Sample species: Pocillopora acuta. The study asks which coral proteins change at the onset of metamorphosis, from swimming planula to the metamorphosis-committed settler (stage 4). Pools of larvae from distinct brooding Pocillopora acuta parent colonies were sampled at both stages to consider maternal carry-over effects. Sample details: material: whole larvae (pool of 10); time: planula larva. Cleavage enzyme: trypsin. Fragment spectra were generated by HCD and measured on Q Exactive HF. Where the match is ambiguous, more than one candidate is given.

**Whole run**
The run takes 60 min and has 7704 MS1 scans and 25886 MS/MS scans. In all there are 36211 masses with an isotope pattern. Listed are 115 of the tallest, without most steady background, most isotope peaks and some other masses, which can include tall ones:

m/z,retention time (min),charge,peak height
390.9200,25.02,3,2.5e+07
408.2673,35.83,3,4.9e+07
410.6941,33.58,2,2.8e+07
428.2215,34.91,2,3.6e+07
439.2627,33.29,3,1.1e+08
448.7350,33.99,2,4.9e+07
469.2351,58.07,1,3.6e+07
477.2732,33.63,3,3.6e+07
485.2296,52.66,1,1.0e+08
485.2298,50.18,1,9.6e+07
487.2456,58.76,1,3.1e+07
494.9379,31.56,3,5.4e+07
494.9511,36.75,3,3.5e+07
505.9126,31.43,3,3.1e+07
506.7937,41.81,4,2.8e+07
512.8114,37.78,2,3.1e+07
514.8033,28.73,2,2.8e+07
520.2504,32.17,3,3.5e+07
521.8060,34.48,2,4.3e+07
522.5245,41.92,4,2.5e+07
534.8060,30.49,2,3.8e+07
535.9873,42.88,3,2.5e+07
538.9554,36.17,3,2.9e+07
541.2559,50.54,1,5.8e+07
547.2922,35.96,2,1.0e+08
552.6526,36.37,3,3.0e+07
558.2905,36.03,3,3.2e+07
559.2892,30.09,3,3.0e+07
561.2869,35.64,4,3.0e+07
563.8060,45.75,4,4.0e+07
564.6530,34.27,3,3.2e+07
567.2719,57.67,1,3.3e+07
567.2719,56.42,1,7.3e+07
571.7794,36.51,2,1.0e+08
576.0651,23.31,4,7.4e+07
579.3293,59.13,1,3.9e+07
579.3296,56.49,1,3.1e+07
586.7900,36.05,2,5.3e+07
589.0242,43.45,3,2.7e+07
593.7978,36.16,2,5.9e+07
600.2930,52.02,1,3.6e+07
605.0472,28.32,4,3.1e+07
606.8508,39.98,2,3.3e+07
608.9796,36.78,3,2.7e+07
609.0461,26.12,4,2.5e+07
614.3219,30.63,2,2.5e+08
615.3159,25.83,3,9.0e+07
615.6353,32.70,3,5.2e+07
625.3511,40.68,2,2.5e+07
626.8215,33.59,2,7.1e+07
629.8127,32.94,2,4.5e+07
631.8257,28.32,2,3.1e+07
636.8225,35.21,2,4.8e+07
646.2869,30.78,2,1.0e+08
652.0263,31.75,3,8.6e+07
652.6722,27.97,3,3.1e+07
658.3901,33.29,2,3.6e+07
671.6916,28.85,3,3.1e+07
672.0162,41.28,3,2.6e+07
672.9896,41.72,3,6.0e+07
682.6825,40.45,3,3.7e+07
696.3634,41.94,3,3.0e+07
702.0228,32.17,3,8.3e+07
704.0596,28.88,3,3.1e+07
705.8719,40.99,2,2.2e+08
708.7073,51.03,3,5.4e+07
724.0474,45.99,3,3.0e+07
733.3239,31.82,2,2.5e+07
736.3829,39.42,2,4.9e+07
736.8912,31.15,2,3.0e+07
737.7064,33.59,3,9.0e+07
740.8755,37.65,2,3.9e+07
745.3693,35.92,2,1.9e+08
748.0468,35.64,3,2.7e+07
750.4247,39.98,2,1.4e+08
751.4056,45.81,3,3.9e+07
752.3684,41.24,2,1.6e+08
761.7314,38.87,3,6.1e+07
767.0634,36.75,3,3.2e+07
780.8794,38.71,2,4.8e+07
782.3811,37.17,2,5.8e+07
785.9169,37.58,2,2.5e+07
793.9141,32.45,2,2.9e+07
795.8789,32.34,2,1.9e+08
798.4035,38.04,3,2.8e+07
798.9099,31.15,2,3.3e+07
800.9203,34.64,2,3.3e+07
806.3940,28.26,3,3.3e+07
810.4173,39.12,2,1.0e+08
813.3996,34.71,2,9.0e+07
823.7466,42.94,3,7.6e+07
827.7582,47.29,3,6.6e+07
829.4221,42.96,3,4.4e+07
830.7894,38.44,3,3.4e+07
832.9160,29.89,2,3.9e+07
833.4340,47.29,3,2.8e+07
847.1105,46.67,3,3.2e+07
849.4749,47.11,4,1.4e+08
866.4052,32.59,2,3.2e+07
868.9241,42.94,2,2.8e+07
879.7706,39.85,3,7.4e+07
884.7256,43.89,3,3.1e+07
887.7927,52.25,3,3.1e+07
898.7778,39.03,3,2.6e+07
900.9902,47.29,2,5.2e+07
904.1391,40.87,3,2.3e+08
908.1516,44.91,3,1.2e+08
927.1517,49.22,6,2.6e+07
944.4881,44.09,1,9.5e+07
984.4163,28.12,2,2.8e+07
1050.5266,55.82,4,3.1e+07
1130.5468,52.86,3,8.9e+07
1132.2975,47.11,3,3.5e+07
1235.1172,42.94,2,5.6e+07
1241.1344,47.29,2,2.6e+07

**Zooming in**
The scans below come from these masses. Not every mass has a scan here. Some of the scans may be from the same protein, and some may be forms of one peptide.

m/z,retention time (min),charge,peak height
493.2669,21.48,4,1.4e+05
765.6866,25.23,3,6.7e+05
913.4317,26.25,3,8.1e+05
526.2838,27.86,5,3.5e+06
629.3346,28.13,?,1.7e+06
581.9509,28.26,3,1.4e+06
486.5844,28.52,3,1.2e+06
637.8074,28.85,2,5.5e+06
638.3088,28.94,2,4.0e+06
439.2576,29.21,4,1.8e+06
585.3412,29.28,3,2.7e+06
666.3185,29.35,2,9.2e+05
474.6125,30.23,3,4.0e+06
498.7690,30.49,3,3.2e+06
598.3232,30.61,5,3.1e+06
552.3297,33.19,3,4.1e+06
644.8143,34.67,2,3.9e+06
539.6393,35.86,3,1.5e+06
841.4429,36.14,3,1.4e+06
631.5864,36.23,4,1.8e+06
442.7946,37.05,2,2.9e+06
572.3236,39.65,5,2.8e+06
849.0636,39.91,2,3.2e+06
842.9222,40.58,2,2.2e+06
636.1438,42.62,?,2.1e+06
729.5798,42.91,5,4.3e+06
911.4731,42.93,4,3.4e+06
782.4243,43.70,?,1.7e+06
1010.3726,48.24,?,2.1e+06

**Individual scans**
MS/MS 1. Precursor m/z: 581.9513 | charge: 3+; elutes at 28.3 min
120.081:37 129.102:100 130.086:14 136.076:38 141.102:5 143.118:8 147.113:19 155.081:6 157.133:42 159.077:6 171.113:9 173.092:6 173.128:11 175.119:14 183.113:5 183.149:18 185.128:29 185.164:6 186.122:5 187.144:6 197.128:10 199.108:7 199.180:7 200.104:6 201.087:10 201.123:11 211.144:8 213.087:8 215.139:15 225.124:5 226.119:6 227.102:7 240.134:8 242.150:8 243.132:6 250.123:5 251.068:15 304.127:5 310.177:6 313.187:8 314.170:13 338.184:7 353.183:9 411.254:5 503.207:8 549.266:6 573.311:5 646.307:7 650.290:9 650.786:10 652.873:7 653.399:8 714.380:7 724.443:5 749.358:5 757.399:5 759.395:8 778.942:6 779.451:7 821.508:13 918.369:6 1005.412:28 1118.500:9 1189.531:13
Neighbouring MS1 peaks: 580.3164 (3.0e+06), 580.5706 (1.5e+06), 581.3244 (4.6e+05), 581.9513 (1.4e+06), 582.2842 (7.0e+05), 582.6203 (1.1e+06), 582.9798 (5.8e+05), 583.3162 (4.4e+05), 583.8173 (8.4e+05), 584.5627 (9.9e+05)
Assigned peaks: y1-18 at 129.102, y1-17 at 130.086, y1 at 147.113, a2 at 157.133, b2 at 185.128, y2 at 250.123, y3-17 at 304.127, internal IQA at 313.187, b3 at 314.170, y9^2 at 503.207, y5 at 549.266, y12-18^2 at 650.290, y12-17^2 at 650.786, y8 at 918.369, y9 at 1005.412, y10 at 1118.500, y11 at 1189.531
Proposed peptide: LAEIQAISCEHEVACK (prob. 0.90)
Protein: Tropomyosin (pdam_00010154, A0A3M6UNW3, Pocillopora damicornis)

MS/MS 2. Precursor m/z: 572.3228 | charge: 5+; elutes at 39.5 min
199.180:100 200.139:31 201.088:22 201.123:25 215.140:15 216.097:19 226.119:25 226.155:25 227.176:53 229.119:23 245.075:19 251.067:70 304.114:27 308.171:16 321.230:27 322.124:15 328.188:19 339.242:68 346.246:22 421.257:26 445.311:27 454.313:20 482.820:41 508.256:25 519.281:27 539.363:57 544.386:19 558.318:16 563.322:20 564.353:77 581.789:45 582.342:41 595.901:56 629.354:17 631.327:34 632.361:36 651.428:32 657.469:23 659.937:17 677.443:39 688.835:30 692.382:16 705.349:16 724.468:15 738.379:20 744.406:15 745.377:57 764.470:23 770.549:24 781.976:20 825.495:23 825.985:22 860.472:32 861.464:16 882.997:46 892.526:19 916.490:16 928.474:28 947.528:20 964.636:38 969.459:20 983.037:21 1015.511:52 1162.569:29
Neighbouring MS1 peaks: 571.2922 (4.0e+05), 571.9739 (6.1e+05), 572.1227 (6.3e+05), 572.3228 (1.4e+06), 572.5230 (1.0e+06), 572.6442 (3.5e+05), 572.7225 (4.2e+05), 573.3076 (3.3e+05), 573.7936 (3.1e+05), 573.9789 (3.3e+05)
Assigned peaks: internal LL-28 at 199.180, internal AK at 200.139, internal AE at 201.088, internal LS at 201.123, internal SQ at 216.097, internal PQ at 226.119, b2 at 226.155, internal LL at 227.176, internal ED at 245.075, internal LGH at 308.171, b3-18 at 321.230, b3 at 339.242, y3 at 346.246, internal LLGH at 421.257, y4 at 445.311, y8^2 at 454.313, y9^2 at 482.820, y10^2 at 539.363, y5 at 544.386, b5 at 564.353, y11^2 at 595.901, y12-17^2 at 651.428, y6 at 657.469, y12^2 at 659.937, b6 at 677.443, b13^2 at 705.349, b7 at 764.470, y7 at 770.549, y14^2 at 781.976, y15^2 at 825.495, b24^3 at 861.464, y16^2 at 882.997, b8 at 892.526, y17^2 at 947.528, y9 at 964.636, y18^2 at 983.037
Proposed peptide: KPIPQLSQAEDSDEQLLGHLLVVAKK picked at isotope +1 (prob. 0.99)
Protein: HIT domain-containing protein (PMEA_00021942, A0AAU9W069, Pocillopora meandrina)

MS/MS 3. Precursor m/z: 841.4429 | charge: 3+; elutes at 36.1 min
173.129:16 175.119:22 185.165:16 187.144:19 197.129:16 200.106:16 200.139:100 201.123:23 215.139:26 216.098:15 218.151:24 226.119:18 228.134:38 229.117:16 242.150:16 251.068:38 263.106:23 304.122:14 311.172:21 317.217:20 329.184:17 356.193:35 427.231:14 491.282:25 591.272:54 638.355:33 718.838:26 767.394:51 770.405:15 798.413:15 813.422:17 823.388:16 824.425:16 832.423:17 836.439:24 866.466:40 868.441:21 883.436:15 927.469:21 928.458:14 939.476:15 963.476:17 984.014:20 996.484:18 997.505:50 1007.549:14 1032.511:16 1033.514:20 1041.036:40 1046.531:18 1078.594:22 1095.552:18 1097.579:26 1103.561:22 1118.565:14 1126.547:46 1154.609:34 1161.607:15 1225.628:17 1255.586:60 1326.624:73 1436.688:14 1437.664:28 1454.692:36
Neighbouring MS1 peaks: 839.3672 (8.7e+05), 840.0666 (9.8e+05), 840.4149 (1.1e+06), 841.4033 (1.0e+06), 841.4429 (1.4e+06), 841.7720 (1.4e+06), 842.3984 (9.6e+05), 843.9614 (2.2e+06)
Assigned peaks: a2 at 187.144, b2-18 at 197.129, y2-18 at 200.139, y2-17 at 201.123, b2 at 215.139, y2 at 218.151, b3-18 at 311.172, y3 at 317.217, b3 at 329.184, y14^2 at 813.422, b15^2 at 868.441, y16^2 at 927.469, y17^2 at 984.014, y18-17^2 at 1032.511, y18^2 at 1041.036, y19^2 at 1097.579, b19^2 at 1103.561, y20^2 at 1154.609
Proposed peptide: LTNLNLNNHRDVTTEILEDVAK (prob. 0.90)
Protein: Tropomodulin (pdam_00003907, A0A3M6U697, Pocillopora damicornis)
Likely co-fragmented peptide: NIQAEEMVEFSSGLK (2+, m/z 841.41): b2 at 228.134, b3 at 356.193, b4 at 427.231, y5 at 491.282, y6 at 638.355, y7 at 767.394, y8 at 866.466, y9 at 997.505, y10 at 1126.547, y11 at 1255.586, y12 at 1326.624, y13 at 1454.692

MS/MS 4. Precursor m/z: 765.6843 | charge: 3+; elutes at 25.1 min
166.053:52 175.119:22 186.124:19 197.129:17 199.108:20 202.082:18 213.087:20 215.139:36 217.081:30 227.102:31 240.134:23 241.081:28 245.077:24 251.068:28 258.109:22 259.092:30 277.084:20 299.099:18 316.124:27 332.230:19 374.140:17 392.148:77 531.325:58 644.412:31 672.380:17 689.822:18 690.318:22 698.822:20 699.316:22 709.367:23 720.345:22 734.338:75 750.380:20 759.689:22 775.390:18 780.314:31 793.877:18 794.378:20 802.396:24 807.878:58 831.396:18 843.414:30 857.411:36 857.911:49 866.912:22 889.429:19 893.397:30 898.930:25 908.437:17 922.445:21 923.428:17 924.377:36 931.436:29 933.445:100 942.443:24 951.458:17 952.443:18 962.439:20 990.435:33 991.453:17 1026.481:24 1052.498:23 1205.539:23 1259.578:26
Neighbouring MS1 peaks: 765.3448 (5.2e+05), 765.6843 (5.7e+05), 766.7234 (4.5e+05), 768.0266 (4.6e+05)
Assigned peaks: y1 at 175.119, a2 at 215.139, parent-17^3 at 759.689, y6 at 780.314, b15-17^2 at 857.411, b15-17^2+i at 857.911, y7 at 893.397, b16^2 at 931.436, y15^2 at 933.445, b8 at 942.443, y17^2 at 1026.481
Proposed peptide: ELEGIDRESDEKLTDMEER picked at isotope +1 (prob. 0.40)
Protein: Tropomyosin (pdam_00010154, A0A3M6UNW3, Pocillopora damicornis), if the peptide is right

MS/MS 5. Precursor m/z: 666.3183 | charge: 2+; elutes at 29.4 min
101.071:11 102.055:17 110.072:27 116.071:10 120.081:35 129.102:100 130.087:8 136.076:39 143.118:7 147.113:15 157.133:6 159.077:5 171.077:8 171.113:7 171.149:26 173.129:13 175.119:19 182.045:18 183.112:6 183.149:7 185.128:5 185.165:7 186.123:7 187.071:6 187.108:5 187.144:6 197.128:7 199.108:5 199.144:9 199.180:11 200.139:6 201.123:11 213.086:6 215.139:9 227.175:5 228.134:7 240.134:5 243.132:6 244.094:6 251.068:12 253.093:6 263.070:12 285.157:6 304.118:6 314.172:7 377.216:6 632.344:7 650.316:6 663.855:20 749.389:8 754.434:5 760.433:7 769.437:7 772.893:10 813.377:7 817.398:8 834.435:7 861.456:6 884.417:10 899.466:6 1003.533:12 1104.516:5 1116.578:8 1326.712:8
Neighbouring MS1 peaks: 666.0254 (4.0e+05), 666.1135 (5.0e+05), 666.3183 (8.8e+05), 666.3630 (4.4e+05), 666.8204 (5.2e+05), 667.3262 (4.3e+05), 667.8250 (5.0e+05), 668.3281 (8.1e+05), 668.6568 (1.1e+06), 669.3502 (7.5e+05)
Assigned peaks: imm. E at 102.055, y1-18 at 129.102, y1-17 at 130.087, imm. Y at 136.076, y1 at 147.113, a2 at 200.139, y2-17 at 201.123, b2 at 228.134, b3 at 285.157, y6 at 650.316, y7 at 813.377, y8 at 884.417
Proposed peptide: INGYAYLECSAK (prob. 0.90)
Protein: Uncharacterized protein (pdam_00016060, A0A3M6TVM7, Pocillopora damicornis)

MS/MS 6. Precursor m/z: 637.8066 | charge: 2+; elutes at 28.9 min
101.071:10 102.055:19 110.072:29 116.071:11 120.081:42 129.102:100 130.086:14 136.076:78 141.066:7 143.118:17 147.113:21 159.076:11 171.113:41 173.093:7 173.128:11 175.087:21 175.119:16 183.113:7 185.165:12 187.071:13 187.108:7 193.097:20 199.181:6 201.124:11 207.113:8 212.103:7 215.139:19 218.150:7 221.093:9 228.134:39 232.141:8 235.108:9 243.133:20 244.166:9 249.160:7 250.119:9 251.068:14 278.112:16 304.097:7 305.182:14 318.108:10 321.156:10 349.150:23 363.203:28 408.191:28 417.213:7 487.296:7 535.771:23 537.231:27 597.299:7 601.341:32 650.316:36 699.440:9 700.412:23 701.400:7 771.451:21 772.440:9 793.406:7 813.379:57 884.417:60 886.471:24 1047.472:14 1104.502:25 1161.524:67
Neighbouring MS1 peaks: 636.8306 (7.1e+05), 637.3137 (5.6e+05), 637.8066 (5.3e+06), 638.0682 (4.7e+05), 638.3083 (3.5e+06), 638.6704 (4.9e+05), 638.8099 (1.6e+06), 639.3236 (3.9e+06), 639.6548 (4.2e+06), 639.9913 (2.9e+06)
Assigned peaks: imm. E at 102.055, y1-18 at 129.102, y1-17 at 130.086, imm. Y at 136.076, internal SA-18 at 141.066, a2 at 143.118, y1 at 147.113, internal SA at 159.076, b2 at 171.113, internal GY-28 at 193.097, y2-17 at 201.124, internal YA-28 at 207.113, internal LE-28 at 215.139, y2 at 218.150, internal GY at 221.093, b3 at 228.134, internal YA at 235.108, internal LE at 243.133, internal GGY at 278.112, y3 at 305.182, internal GGYA at 349.150, y4 at 408.191, y5 at 537.231, y6 at 650.316, y7 at 813.379, y8 at 884.417, y9 at 1047.472, y10 at 1104.502, y11 at 1161.524
Proposed peptide: IGGYAYLECSAK (prob. 0.90)
Protein: Uncharacterized protein (pdam_00016060, A0A3M6TVM7, Pocillopora damicornis)

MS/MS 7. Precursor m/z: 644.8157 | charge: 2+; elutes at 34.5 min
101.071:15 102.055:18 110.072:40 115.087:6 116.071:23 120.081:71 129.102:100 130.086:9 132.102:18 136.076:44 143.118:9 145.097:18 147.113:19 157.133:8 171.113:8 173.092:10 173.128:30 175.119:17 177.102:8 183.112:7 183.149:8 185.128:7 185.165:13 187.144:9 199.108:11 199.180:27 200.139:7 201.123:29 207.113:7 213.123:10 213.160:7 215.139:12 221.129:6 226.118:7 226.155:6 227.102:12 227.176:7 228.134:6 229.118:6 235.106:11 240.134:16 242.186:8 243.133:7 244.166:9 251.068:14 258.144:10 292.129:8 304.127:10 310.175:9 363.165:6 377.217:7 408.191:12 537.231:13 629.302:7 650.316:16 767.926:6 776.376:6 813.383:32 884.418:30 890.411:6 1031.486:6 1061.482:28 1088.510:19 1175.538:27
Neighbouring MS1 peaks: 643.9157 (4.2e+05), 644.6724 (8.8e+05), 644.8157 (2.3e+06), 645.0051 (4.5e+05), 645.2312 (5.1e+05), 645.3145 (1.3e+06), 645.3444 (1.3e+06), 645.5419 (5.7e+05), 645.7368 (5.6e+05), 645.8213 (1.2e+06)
Assigned peaks: imm. E at 102.055, imm. F at 120.081, y1-18 at 129.102, y1-17 at 130.086, imm. Y at 136.076, y1 at 147.113, a2 at 173.128, b2-18 at 183.112, y2-18 at 200.139, b2 at 201.123, b3-18 at 240.134, b3 at 258.144, internal SGF at 292.129, internal SGFA at 363.165, y4 at 408.191, y5 at 537.231, y6 at 650.316, y7 at 813.383, y8 at 884.418, y9 at 1031.486, y10 at 1088.510, y11 at 1175.538
Proposed peptide: ISGFAYLECSAK (prob. 0.90)
Protein: Uncharacterized protein (pdam_00016060, A0A3M6TVM7, Pocillopora damicornis)

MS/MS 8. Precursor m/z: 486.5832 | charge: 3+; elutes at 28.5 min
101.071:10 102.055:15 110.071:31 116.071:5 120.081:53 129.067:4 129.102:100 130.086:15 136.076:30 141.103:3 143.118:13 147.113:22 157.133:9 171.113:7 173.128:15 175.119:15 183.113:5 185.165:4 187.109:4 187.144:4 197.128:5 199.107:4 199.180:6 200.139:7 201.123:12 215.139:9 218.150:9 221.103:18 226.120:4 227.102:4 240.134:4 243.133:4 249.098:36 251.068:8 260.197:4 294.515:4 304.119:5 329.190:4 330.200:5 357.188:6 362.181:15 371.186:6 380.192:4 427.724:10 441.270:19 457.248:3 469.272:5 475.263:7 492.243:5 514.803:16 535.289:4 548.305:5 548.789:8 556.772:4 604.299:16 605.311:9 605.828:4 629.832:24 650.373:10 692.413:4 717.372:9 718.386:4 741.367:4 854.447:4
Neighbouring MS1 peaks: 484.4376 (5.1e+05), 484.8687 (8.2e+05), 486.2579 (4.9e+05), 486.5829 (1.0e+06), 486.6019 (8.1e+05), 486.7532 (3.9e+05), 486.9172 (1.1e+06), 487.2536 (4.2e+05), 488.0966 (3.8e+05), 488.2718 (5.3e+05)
Assigned peaks: imm. Q at 101.071, imm. E at 102.055, imm. H at 110.071, y1-18 at 129.102, y1-17 at 130.086, y1 at 147.113, y2-18 at 200.139, y2-17 at 201.123, y2 at 218.150, a2 at 221.103, b2 at 249.098, b3 at 362.181, b6^2 at 371.186, internal LEH at 380.192, b7^2 at 427.724, b4-18 at 457.248, b4 at 475.263, b8^2 at 492.243, y9^2 at 548.789, b9^2 at 556.772, b5 at 604.299, y6 at 717.372, b6 at 741.367, b7 at 854.447
Proposed peptide: (-17.03)-QHLLEHLEEQAK (prob. 0.99)
Protein: Tropomodulin (pdam_00003907, A0A3M6U697, Pocillopora damicornis)

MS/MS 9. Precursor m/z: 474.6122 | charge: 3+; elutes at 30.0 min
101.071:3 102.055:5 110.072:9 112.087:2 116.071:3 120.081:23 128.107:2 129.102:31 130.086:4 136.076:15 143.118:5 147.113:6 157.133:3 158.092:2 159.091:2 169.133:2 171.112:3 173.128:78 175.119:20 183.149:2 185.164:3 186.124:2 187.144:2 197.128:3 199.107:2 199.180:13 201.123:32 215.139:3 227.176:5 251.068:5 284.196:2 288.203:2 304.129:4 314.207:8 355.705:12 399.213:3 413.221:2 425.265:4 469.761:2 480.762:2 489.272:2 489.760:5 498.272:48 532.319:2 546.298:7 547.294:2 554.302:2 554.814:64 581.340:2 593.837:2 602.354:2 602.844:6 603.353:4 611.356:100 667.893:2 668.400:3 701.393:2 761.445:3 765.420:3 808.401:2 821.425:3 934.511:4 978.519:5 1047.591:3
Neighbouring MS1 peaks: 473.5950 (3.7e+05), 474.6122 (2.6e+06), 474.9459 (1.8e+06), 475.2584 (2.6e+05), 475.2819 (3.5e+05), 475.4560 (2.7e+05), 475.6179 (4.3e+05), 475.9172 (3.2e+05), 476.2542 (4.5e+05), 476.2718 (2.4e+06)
Assigned peaks: imm. E at 102.055, imm. H at 110.072, imm. R-17 at 112.087, internal LG-28 at 143.118, y1-17 at 158.092, internal LG at 171.112, a2 at 173.128, y1 at 175.119, internal LL-28 at 199.180, b2 at 201.123, internal LL at 227.176, internal LLG at 284.196, y2 at 288.203, b3 at 314.207, y5^2 at 355.705, y6^2 at 413.221, y3 at 425.265, y7^2 at 469.761, y8-17^2 at 489.760, y8^2 at 498.272, y9-17^2 at 546.298, y4 at 554.302, y9^2 at 554.814, y10-18^2 at 602.354, y10-17^2 at 602.844, y10^2 at 611.356, y11^2 at 667.893, y11^2+i at 668.400, y6-17 at 808.401, y8-17 at 978.519
Proposed peptide: SLLLGLDREHLR (prob. 0.99)
Protein: Uncharacterized protein (PMEA_00012513, A0AAU9WVB6, Pocillopora meandrina)

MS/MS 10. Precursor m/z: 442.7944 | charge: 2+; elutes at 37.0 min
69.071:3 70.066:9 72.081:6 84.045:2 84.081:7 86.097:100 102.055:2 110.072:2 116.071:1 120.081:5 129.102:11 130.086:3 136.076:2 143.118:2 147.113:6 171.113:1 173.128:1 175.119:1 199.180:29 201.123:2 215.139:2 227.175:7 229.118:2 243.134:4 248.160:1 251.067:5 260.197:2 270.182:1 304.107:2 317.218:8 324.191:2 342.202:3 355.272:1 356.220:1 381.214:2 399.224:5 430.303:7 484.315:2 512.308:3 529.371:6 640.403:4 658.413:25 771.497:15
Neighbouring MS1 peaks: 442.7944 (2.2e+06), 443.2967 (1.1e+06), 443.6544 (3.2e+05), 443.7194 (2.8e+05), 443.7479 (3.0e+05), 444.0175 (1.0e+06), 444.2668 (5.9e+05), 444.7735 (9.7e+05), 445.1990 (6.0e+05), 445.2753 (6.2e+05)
Assigned peaks: imm. V at 72.081, imm. E-18 at 84.045, imm. K-17 at 84.081, imm. L/I at 86.097, imm. E at 102.055, y1-18 at 129.102, y1-17 at 130.086, internal LG-28 at 143.118, y1 at 147.113, internal LG at 171.113, a2 at 199.180, internal EV-28 at 201.123, internal LE-28 at 215.139, b2 at 227.175, internal EV at 229.118, internal LE at 243.134, y2 at 260.197, internal VLG at 270.182, y3 at 317.218, internal LEV-18 at 324.191, internal LEV at 342.202, b3 at 356.220, internal EVLG at 399.224, y4 at 430.303, y5 at 529.371, y6-18 at 640.403, y6 at 658.413, y7 at 771.497
Proposed peptide: ILEVLGIK (prob. 0.98)
Protein: Uncharacterized protein (pdam_00014596, A0A3M6UHE3, Pocillopora damicornis)

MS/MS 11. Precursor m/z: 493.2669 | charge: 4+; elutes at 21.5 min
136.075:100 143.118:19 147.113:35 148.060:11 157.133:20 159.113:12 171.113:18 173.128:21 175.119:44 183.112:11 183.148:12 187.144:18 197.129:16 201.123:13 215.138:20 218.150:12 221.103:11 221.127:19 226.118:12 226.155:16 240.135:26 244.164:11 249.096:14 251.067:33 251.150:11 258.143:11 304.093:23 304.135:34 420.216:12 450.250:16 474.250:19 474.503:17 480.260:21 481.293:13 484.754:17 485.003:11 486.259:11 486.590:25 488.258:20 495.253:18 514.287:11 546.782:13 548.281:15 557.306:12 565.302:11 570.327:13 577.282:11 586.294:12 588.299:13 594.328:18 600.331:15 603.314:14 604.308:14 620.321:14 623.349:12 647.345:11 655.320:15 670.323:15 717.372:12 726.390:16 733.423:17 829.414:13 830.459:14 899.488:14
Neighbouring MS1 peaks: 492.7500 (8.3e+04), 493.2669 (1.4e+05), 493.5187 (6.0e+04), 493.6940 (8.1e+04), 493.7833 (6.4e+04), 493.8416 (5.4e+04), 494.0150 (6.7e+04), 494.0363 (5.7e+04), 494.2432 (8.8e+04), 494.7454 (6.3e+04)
Assigned peaks: no assignments
Proposed peptide: no reliable match

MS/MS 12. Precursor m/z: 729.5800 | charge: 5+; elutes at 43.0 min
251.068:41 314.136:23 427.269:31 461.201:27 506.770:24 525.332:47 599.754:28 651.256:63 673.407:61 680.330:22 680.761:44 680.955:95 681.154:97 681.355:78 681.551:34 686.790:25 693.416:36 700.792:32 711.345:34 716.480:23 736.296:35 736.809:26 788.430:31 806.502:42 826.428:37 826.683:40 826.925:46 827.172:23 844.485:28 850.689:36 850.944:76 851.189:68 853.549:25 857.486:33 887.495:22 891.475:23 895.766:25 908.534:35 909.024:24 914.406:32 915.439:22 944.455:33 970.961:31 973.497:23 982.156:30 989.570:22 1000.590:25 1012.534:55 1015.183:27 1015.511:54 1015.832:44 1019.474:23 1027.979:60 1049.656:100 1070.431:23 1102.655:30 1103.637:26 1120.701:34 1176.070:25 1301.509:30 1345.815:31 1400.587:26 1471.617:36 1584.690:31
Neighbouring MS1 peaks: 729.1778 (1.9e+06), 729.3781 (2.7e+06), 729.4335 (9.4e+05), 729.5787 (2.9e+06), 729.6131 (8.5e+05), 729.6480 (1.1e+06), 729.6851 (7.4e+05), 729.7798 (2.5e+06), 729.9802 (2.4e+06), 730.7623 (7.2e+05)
Assigned peaks: y7^2 at 427.269, y9^2 at 525.332, y12^2 at 673.407, y30^5 at 680.761, y30^5+i at 680.955, y30^5+2i at 681.154, y30^5+3i at 681.355, y6 at 716.480, y15^2 at 844.485, y7 at 853.549, y16^2 at 908.534, y18^2 at 1000.590, y9 at 1049.656, y10 at 1120.701, y12 at 1345.815
Proposed peptide: EIPSEFLHEDDQCVAIKDINPQAPVHFLVIPK picked at isotope +2 (prob. 0.85)
Protein: HIT domain-containing protein (PMEA_00021942, A0AAU9W069, Pocillopora meandrina)

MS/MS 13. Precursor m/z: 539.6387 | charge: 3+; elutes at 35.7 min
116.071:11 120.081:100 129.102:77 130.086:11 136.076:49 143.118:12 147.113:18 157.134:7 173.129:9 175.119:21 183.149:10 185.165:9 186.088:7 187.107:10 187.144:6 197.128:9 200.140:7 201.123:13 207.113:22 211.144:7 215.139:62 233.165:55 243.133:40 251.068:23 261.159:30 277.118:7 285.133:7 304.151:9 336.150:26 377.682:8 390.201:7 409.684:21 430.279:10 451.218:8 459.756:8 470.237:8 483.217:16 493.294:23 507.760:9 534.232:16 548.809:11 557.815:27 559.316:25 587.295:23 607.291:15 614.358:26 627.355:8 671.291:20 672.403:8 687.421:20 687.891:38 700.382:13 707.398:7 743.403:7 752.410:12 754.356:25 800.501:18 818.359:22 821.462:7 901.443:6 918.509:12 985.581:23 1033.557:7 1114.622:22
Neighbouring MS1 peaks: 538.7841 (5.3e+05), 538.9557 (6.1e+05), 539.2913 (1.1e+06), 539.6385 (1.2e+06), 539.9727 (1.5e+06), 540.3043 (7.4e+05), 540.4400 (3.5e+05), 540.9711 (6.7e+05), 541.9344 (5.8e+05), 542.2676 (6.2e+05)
Assigned peaks: imm. F at 120.081, y1 at 175.119, internal GQ at 186.088, a2 at 215.139, internal FL-28 at 233.165, b2 at 243.133, internal FL at 261.159, internal EF at 277.118, b3 at 390.201, y4 at 430.279, y9^2 at 493.294, y10-18^2 at 548.809, y10^2 at 557.815, y5 at 559.316, y11^2 at 614.358, y6 at 687.421, y12^2 at 687.891, y13-18^2 at 743.403, y13^2 at 752.410, y7 at 800.501, y9 at 985.581, y10 at 1114.622
Proposed peptide: LEFLEGQLKEAIAR (prob. 0.99)
Protein: Tropomyosin (pdam_00010154, A0A3M6UNW3, Pocillopora damicornis)

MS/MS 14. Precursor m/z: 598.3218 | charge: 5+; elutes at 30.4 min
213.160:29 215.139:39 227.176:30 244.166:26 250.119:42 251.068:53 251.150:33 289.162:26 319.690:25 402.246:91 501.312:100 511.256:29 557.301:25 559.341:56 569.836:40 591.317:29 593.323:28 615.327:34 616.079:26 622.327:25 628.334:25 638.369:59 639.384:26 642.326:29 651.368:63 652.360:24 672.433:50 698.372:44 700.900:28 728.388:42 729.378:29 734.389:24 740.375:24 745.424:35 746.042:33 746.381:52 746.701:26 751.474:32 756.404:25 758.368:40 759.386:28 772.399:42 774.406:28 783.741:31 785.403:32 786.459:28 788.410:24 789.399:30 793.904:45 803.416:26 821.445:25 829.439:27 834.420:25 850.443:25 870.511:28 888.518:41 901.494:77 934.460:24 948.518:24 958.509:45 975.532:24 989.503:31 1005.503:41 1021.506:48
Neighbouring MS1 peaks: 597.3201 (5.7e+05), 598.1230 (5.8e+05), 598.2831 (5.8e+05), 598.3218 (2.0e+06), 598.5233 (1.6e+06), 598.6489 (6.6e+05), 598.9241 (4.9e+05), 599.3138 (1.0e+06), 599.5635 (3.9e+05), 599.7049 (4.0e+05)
Assigned peaks: internal VI at 213.160, internal HL at 251.150, y3 at 289.162, y6^2 at 319.690, y4 at 402.246, y5 at 501.312, y25^5 at 557.301, b5 at 559.341, y10^2 at 569.836, y16^3 at 591.317, b12-17^2 at 628.334, y6 at 638.369, y11^2 at 651.368, y12^2 at 700.900, b14^2 at 729.378, y20^3 at 734.389, b20^3 at 746.042, b20^3+i at 746.381, y13-18^2 at 756.404, y21^3 at 772.399, b21^3 at 783.741, b7 at 786.459, b15^2 at 793.904, y14^2 at 829.439, b16-18^2 at 834.420, y8 at 888.518, b8 at 901.494, b9 at 958.509
Proposed peptide: GFRVVINDGKEGGQEVYHLHIHVLGGR picked at isotope +1 (prob. 0.99)
Protein: HIT domain-containing protein (PMEA_00021942, A0AAU9W069, Pocillopora meandrina)

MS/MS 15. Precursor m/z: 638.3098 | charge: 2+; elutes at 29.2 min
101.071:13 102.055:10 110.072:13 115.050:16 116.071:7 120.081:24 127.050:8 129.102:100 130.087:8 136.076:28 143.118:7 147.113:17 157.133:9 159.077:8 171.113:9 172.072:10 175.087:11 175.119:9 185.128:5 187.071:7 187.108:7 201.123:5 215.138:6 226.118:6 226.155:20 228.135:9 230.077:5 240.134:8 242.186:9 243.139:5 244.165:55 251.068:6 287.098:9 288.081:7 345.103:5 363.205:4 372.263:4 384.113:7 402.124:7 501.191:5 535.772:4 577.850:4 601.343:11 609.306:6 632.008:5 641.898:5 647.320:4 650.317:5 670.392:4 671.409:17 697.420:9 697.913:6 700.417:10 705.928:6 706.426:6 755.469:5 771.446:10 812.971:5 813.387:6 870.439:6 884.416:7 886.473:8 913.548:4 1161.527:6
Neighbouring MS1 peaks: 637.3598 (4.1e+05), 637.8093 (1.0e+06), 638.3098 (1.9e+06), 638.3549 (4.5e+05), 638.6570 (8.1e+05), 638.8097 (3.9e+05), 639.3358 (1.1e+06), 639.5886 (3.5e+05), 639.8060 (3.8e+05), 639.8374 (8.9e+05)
Assigned peaks: imm. E at 102.055, y1-18 at 129.102, y1-17 at 130.087, imm. Y at 136.076, a2 at 143.118, y1 at 147.113, b2 at 171.113, y2-17 at 201.123, b3 at 228.135, y6 at 650.317, y7 at 813.387, y8 at 884.416, y11 at 1161.527
Proposed peptide: IGGYAYLECSAK picked at isotope +1 (prob. 0.90)
Protein: Uncharacterized protein (pdam_00016060, A0A3M6TVM7, Pocillopora damicornis)

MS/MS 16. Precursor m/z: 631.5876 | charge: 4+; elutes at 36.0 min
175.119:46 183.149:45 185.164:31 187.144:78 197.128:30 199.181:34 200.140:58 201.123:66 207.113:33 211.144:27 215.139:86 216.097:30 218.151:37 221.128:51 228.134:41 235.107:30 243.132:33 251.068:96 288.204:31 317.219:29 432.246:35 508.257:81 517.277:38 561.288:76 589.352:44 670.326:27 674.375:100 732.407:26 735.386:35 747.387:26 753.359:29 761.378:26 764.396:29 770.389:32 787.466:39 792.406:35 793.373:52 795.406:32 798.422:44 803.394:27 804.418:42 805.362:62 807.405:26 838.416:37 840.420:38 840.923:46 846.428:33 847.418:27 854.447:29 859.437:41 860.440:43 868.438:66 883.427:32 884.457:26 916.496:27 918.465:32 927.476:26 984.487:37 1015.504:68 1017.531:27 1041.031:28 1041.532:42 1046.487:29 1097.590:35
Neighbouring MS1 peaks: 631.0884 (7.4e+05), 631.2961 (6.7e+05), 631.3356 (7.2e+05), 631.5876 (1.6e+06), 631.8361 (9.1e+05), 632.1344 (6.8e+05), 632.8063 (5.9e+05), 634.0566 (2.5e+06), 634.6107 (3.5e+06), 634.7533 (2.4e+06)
Assigned peaks: a2 at 187.144, b2-18 at 197.128, y2-18 at 200.140, y2-17 at 201.123, b2 at 215.139, y2 at 218.151, y3 at 317.219, y4 at 432.246, y5 at 561.288, y6 at 674.375, y7 at 787.466, b14-17^2 at 795.406, y14-18^2 at 804.418, b15-18^2 at 859.437, b15^2 at 868.438, y8 at 916.496, y16-18^2 at 918.465, y16^2 at 927.476, y9 at 1017.531, y18^2 at 1041.031, y18^2+i at 1041.532, y19^2 at 1097.590
Proposed peptide: LTNLNLNNHRDVTTEILEDVAK picked at isotope +1 (prob. 0.98)
Protein: Tropomodulin (pdam_00003907, A0A3M6U697, Pocillopora damicornis)

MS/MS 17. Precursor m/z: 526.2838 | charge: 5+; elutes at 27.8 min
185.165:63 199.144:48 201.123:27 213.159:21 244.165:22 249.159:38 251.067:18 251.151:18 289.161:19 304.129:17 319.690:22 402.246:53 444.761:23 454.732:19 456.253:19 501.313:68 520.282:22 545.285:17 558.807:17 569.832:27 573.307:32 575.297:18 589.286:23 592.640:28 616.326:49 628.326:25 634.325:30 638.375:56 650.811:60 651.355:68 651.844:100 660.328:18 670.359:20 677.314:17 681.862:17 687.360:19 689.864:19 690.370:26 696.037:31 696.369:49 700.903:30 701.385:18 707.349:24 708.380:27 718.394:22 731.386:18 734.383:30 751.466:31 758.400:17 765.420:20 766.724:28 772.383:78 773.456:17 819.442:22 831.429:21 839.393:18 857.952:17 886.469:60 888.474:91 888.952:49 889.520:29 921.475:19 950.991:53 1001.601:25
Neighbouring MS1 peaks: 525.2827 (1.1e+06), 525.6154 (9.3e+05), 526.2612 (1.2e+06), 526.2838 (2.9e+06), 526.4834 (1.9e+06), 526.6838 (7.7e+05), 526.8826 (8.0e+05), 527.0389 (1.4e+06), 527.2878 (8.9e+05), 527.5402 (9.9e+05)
Assigned peaks: b2 at 199.144, y3 at 289.161, y6^2 at 319.690, y4 at 402.246, y8^2 at 444.761, y5 at 501.313, y10^2 at 569.832, y17^3 at 634.325, y6 at 638.375, y11^2 at 651.355, y19^3 at 696.037, y19^3+i at 696.369, y12^2 at 700.903, y20^3 at 734.383, y7 at 751.466, y13^2 at 765.420, y21^3 at 772.383, y15^2 at 857.952, y16^2 at 886.469, y17^2 at 950.991, y9 at 1001.601
Proposed peptide: VVINDGKEGGQEVYHLHIHVLGGR picked at isotope +1 (prob. 0.95)
Protein: HIT domain-containing protein (PMEA_00021942, A0AAU9W069, Pocillopora meandrina)

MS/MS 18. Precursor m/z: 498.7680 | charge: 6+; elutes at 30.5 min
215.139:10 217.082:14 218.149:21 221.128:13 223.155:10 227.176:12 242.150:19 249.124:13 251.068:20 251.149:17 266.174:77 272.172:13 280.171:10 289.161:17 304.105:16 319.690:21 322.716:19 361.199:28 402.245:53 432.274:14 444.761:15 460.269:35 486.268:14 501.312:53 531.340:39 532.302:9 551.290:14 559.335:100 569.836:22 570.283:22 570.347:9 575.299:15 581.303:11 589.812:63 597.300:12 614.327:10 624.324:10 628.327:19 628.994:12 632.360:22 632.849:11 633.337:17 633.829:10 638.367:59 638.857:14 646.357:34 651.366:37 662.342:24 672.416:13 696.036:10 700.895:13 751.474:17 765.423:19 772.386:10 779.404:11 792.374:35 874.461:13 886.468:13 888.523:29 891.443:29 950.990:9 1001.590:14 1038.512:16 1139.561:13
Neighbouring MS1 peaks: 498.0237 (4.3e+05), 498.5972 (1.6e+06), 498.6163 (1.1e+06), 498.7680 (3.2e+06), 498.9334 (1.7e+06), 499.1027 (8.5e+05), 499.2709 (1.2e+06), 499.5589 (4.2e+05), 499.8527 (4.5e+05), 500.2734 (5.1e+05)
Assigned peaks: internal HL-28 at 223.155, internal HL at 251.149, b5^2 at 280.171, y3 at 289.161, y6^2 at 319.690, b3 at 361.199, y4 at 402.245, a4 at 432.274, y8^2 at 444.761, b4 at 460.269, y5 at 501.312, a5 at 531.340, b5 at 559.335, y10^2 at 569.836, b12-17^2 at 628.327, y6 at 638.367, y11^2 at 651.366, b6 at 672.416, y19^3 at 696.036, y12^2 at 700.895, y13^2 at 765.423, y21^3 at 772.386, y16^2 at 886.468, y8 at 888.523, y17^2 at 950.990, y9 at 1001.590
Proposed peptide: GFRVVINDGKEGGQEVYHLHIHVLGGR picked at isotope +1 (prob. 0.85) / GFRVVIN(+0.98)DGKEGGQEVYHLHIHVLGGR (prob. 0.10)
Deamidation and a 13C precursor both add about 1 Da.
Protein: HIT domain-containing protein (PMEA_00021942, A0AAU9W069, Pocillopora meandrina)

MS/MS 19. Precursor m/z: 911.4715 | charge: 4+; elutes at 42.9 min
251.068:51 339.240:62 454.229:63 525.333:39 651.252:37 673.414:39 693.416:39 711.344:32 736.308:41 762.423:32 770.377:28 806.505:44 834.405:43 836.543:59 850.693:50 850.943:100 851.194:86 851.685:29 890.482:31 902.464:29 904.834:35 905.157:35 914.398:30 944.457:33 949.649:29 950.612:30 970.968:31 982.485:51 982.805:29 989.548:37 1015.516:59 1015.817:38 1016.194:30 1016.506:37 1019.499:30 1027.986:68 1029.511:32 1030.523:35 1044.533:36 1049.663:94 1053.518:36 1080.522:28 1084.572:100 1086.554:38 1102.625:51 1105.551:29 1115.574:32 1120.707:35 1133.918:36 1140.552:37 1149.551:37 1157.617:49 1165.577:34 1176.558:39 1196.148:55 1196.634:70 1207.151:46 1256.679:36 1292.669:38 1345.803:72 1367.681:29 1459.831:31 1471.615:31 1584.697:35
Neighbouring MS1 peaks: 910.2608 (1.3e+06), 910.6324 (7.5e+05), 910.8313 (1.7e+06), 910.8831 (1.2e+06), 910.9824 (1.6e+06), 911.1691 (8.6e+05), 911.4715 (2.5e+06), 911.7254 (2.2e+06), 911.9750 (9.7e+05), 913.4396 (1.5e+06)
Assigned peaks: y3-18 at 339.240, y9^2 at 525.333, y12^2 at 673.414, y30^4 at 850.693, y30^4+i at 850.943, y30^4+2i at 851.194, y9 at 1049.663, y10 at 1120.707, y30^3 at 1133.918, b20-17^2 at 1140.552, y12 at 1345.803, y13 at 1459.831
Proposed peptide: EIPSEFLHEDDQCVAIKDINPQAPVHFLVIPK picked at isotope +1 (prob. 0.40) / EIPSEFLHEDDQCVAIKDIN[+0.9840]PQAPVHFLVIPK (prob. 0.10) / EIPSEFLHEDDQ[+0.9840]CVAIKDINPQAPVHFLVIPK (prob. 0.05)
Protein: HIT domain-containing protein (PMEA_00021942, A0AAU9W069, Pocillopora meandrina), if the peptide is right

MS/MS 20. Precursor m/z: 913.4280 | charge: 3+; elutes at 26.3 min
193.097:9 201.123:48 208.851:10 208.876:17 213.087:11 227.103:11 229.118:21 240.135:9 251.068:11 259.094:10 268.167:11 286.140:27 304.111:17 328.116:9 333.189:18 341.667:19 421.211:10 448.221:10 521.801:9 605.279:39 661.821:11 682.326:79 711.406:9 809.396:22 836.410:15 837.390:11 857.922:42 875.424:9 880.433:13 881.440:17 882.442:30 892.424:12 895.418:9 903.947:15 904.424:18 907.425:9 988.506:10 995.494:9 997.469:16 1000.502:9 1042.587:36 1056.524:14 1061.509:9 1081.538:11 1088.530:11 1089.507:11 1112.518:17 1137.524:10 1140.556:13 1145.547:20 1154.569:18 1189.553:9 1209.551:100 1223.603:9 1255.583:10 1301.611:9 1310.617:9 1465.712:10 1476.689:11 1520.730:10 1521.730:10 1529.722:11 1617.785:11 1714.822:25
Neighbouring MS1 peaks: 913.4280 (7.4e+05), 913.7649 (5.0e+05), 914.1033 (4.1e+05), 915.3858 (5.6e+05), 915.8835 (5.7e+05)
Assigned peaks: a2 at 201.123, internal PD at 213.087, b2 at 229.118, b3 at 286.140, internal PDD at 328.116, y3 at 333.189, y6^2 at 341.667, internal IGYN at 448.221, y11^2 at 605.279, y12^2 at 661.821, y6 at 682.326, y15^2 at 809.396, y23^3 at 837.390, y16^2 at 857.922, y8 at 882.442, parent-18^3 at 907.425, y18^2 at 995.494, y9 at 997.469, y20-64^2 at 1056.524, y20^2 at 1088.530, b21-17^2 at 1137.524, y21^2 at 1145.547, y11 at 1209.551, y23^2 at 1255.583, y14 at 1520.730, y14+i at 1521.730, b14 at 1529.722, y15 at 1617.785
Proposed peptide: DIGYNGEM(+15.99)KPPPTLPDDSLPHDASR (prob. 0.99)
Protein: Aminotransferase class V domain-containing protein (PMEA_00034524, A0AAU9Y284, Pocillopora meandrina)

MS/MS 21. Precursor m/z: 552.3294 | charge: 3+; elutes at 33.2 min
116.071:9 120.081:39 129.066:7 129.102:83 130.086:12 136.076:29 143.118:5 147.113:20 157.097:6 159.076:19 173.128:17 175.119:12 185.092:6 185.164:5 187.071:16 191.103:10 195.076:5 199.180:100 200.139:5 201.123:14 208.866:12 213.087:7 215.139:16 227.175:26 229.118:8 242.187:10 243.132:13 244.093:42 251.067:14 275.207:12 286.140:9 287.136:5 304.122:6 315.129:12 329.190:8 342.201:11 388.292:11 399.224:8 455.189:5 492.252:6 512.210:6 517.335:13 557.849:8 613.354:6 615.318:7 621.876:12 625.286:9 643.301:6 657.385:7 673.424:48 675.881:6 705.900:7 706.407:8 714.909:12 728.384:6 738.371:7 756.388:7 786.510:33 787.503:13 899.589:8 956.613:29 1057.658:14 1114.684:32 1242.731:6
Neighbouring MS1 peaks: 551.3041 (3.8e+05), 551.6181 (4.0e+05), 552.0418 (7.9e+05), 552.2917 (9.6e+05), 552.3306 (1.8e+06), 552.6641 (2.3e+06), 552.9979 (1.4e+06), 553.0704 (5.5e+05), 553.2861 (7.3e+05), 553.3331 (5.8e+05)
Assigned peaks: internal AG at 129.066, y1-18 at 129.102, y1-17 at 130.086, y1 at 147.113, internal GV at 157.097, internal GT at 159.076, internal DA at 187.071, a2 at 199.180, internal ID-28 at 201.123, internal EL-28 at 215.139, b2 at 227.175, internal ID at 229.118, internal LK at 242.187, internal EL at 243.132, internal DAG at 244.093, y2 at 275.207, internal GVE at 286.140, internal GAGT at 287.136, internal DAGA at 315.129, b3 at 342.201, y3 at 388.292, internal IGVE at 399.224, y4 at 517.335, y11^2 at 557.849, y13-17^2 at 613.354, y13^2 at 621.876, y14^2 at 657.385, y6 at 673.424, y15-18^2 at 705.900, y15-18^2+i at 706.407, y15^2 at 714.909, b9-18 at 738.371, b9 at 756.388, y7 at 786.510, y8 at 899.589, y9 at 956.613, y10 at 1057.658, y11 at 1114.684, y13 at 1242.731
Proposed peptide: IIDAGAGTGLIGVELKK (prob. 0.99)
Protein: Methyltransferase domain-containing protein (pdam_00009195, A0A3M6TTP5, Pocillopora damicornis)

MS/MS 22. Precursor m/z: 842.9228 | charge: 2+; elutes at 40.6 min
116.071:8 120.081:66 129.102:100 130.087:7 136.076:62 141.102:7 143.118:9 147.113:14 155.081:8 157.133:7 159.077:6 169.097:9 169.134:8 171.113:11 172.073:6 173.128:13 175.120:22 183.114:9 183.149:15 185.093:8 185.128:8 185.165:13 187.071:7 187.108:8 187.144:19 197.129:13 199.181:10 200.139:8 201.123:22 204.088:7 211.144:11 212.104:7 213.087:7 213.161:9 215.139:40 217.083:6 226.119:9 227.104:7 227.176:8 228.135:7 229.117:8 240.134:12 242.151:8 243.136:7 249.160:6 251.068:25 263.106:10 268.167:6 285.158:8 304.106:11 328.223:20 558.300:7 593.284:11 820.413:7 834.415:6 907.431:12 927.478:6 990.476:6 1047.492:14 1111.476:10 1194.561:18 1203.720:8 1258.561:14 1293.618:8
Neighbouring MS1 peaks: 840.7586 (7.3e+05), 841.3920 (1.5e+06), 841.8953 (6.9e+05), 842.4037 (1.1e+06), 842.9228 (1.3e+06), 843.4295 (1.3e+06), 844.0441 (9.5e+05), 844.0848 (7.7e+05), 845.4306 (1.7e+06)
Assigned peaks: imm. F at 120.081, y1 at 175.120, a2 at 187.144, b2-18 at 197.129, b2 at 215.139, b3 at 328.223, y5 at 558.300, parent-17^2 at 834.415, y8 at 907.431, y10-64 at 1047.492, y10 at 1111.476, y11-64 at 1194.561, y11 at 1258.561, y12-64 at 1293.618
Proposed peptide: TLLVFGM(+15.99)SFDTQGPR (prob. 0.99)
Protein: Tropomodulin (pdam_00003907, A0A3M6U697, Pocillopora damicornis)

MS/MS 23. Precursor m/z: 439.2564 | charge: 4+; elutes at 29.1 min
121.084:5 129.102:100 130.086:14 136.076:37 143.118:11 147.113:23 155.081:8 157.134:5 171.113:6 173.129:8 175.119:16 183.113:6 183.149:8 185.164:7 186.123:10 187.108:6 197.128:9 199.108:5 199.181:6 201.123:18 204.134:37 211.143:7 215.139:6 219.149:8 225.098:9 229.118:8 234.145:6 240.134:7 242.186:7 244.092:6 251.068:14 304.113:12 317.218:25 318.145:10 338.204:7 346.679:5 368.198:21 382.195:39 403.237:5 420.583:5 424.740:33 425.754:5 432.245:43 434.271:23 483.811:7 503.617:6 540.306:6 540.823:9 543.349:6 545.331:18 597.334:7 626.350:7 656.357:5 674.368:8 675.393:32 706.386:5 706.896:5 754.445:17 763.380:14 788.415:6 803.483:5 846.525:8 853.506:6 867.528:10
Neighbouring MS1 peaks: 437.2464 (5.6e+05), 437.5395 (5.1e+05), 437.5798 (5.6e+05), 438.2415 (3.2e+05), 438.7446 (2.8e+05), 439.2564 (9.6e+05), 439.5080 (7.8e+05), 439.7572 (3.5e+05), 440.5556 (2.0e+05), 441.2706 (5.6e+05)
Assigned peaks: y1-18 at 129.102, y1-17 at 130.086, y1 at 147.113, y2-18 at 186.123, y2-17 at 187.108, y2 at 204.134, b2 at 242.186, y3 at 317.218, b8-17^2 at 425.754, y4 at 432.245, b8^2 at 434.271, b10^2 at 540.823, y5 at 545.331, y6-18 at 656.357, y6 at 674.368, y7 at 788.415, b8 at 867.528
Proposed peptide: IKKPDLTAVNELDLGK (prob. 0.99)
Protein: Tropomodulin (pdam_00003907, A0A3M6U697, Pocillopora damicornis)

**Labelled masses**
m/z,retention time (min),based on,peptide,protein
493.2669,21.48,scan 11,unlabelled,-
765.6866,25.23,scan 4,ELEGIDRESDEKLTDMEER picked at isotope +1 (only a guess),"Tropomyosin (A0A3M6UNW3), if the peptide is right"
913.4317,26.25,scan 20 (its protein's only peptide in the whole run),DIGYNGEM(+15.99)KPPPTLPDDSLPHDASR,Aminotransferase class V domain-containing protein (A0AAU9Y284) (rests on one peptide)
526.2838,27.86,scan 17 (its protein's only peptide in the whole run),VVINDGKEGGQEVYHLHIHVLGGR picked at isotope +1,HIT domain-containing protein (A0AAU9W069) (rests on one peptide)
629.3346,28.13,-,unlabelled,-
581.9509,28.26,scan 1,LAEIQAISCEHEVACK,Tropomyosin (A0A3M6UNW3)
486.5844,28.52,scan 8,(-17.03)-QHLLEHLEEQAK,Tropomodulin (A0A3M6U697)
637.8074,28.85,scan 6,IGGYAYLECSAK,Uncharacterized protein (A0A3M6TVM7)
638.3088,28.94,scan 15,IGGYAYLECSAK picked at isotope +1,Uncharacterized protein (A0A3M6TVM7)
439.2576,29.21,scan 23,IKKPDLTAVNELDLGK,Tropomodulin (A0A3M6U697)
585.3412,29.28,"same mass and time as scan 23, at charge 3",IKKPDLTAVNELDLGK,Tropomodulin (A0A3M6U697)
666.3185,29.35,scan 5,INGYAYLECSAK,Uncharacterized protein (A0A3M6TVM7)
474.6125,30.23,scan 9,SLLLGLDREHLR,Uncharacterized protein (A0AAU9WVB6)
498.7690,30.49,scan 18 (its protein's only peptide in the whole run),GFRVVINDGKEGGQEVYHLHIHVLGGR picked at isotope +1,HIT domain-containing protein (A0AAU9W069) (rests on one peptide)
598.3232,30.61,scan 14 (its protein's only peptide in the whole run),GFRVVINDGKEGGQEVYHLHIHVLGGR picked at isotope +1,HIT domain-containing protein (A0AAU9W069) (rests on one peptide)
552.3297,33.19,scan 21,IIDAGAGTGLIGVELKK,Methyltransferase domain-containing protein (A0A3M6TTP5)
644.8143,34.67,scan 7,ISGFAYLECSAK,Uncharacterized protein (A0A3M6TVM7)
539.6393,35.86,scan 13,LEFLEGQLKEAIAR,Tropomyosin (A0A3M6UNW3)
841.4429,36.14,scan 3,LTNLNLNNHRDVTTEILEDVAK,Tropomodulin (A0A3M6U697)
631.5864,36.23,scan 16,LTNLNLNNHRDVTTEILEDVAK picked at isotope +1,Tropomodulin (A0A3M6U697)
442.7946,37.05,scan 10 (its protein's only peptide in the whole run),ILEVLGIK,Uncharacterized protein (A0A3M6UHE3) (rests on one peptide)
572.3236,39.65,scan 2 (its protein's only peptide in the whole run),KPIPQLSQAEDSDEQLLGHLLVVAKK picked at isotope +1,HIT domain-containing protein (A0AAU9W069) (rests on one peptide)
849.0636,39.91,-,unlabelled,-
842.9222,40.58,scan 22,TLLVFGM(+15.99)SFDTQGPR,Tropomodulin (A0A3M6U697)
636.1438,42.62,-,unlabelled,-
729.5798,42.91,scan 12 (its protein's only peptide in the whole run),EIPSEFLHEDDQCVAIKDINPQAPVHFLVIPK picked at isotope +2,HIT domain-containing protein (A0AAU9W069) (rests on one peptide)
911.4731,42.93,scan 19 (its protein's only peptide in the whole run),EIPSEFLHEDDQCVAIKDINPQAPVHFLVIPK picked at isotope +1 (only a guess),"HIT domain-containing protein (A0AAU9W069), if the peptide is right (rests on one peptide)"
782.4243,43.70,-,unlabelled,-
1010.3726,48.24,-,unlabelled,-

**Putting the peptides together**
- Scans 1 and 13: 2 peptides of Tropomyosin (pdam_00010154, A0A3M6UNW3, Pocillopora damicornis). These scans cover residues 76-91 and 188-201 of its 296 residues. Scan 4 may belong here too.
- Scans 2, 12, 14, 17 and 18: 4 peptides of HIT domain-containing protein (PMEA_00021942, A0AAU9W069, Pocillopora meandrina). These scans cover residues 15-72 and 82-108 of its 115 residues. Scan 19 may belong here too.
- Scans 3, 8, 16, 22 and 23: 4 peptides of Tropomodulin (pdam_00003907, A0A3M6U697, Pocillopora damicornis). These scans cover residues 67-78, 192-207, 219-240 and 333-347 of its 398 residues.
- Scans 5, 6, 7 and 15: 3 peptides of Uncharacterized protein (pdam_00016060, A0A3M6TVM7, Pocillopora damicornis). These scans cover residues 258-269, 421-432 and 614-625 of its 703 residues.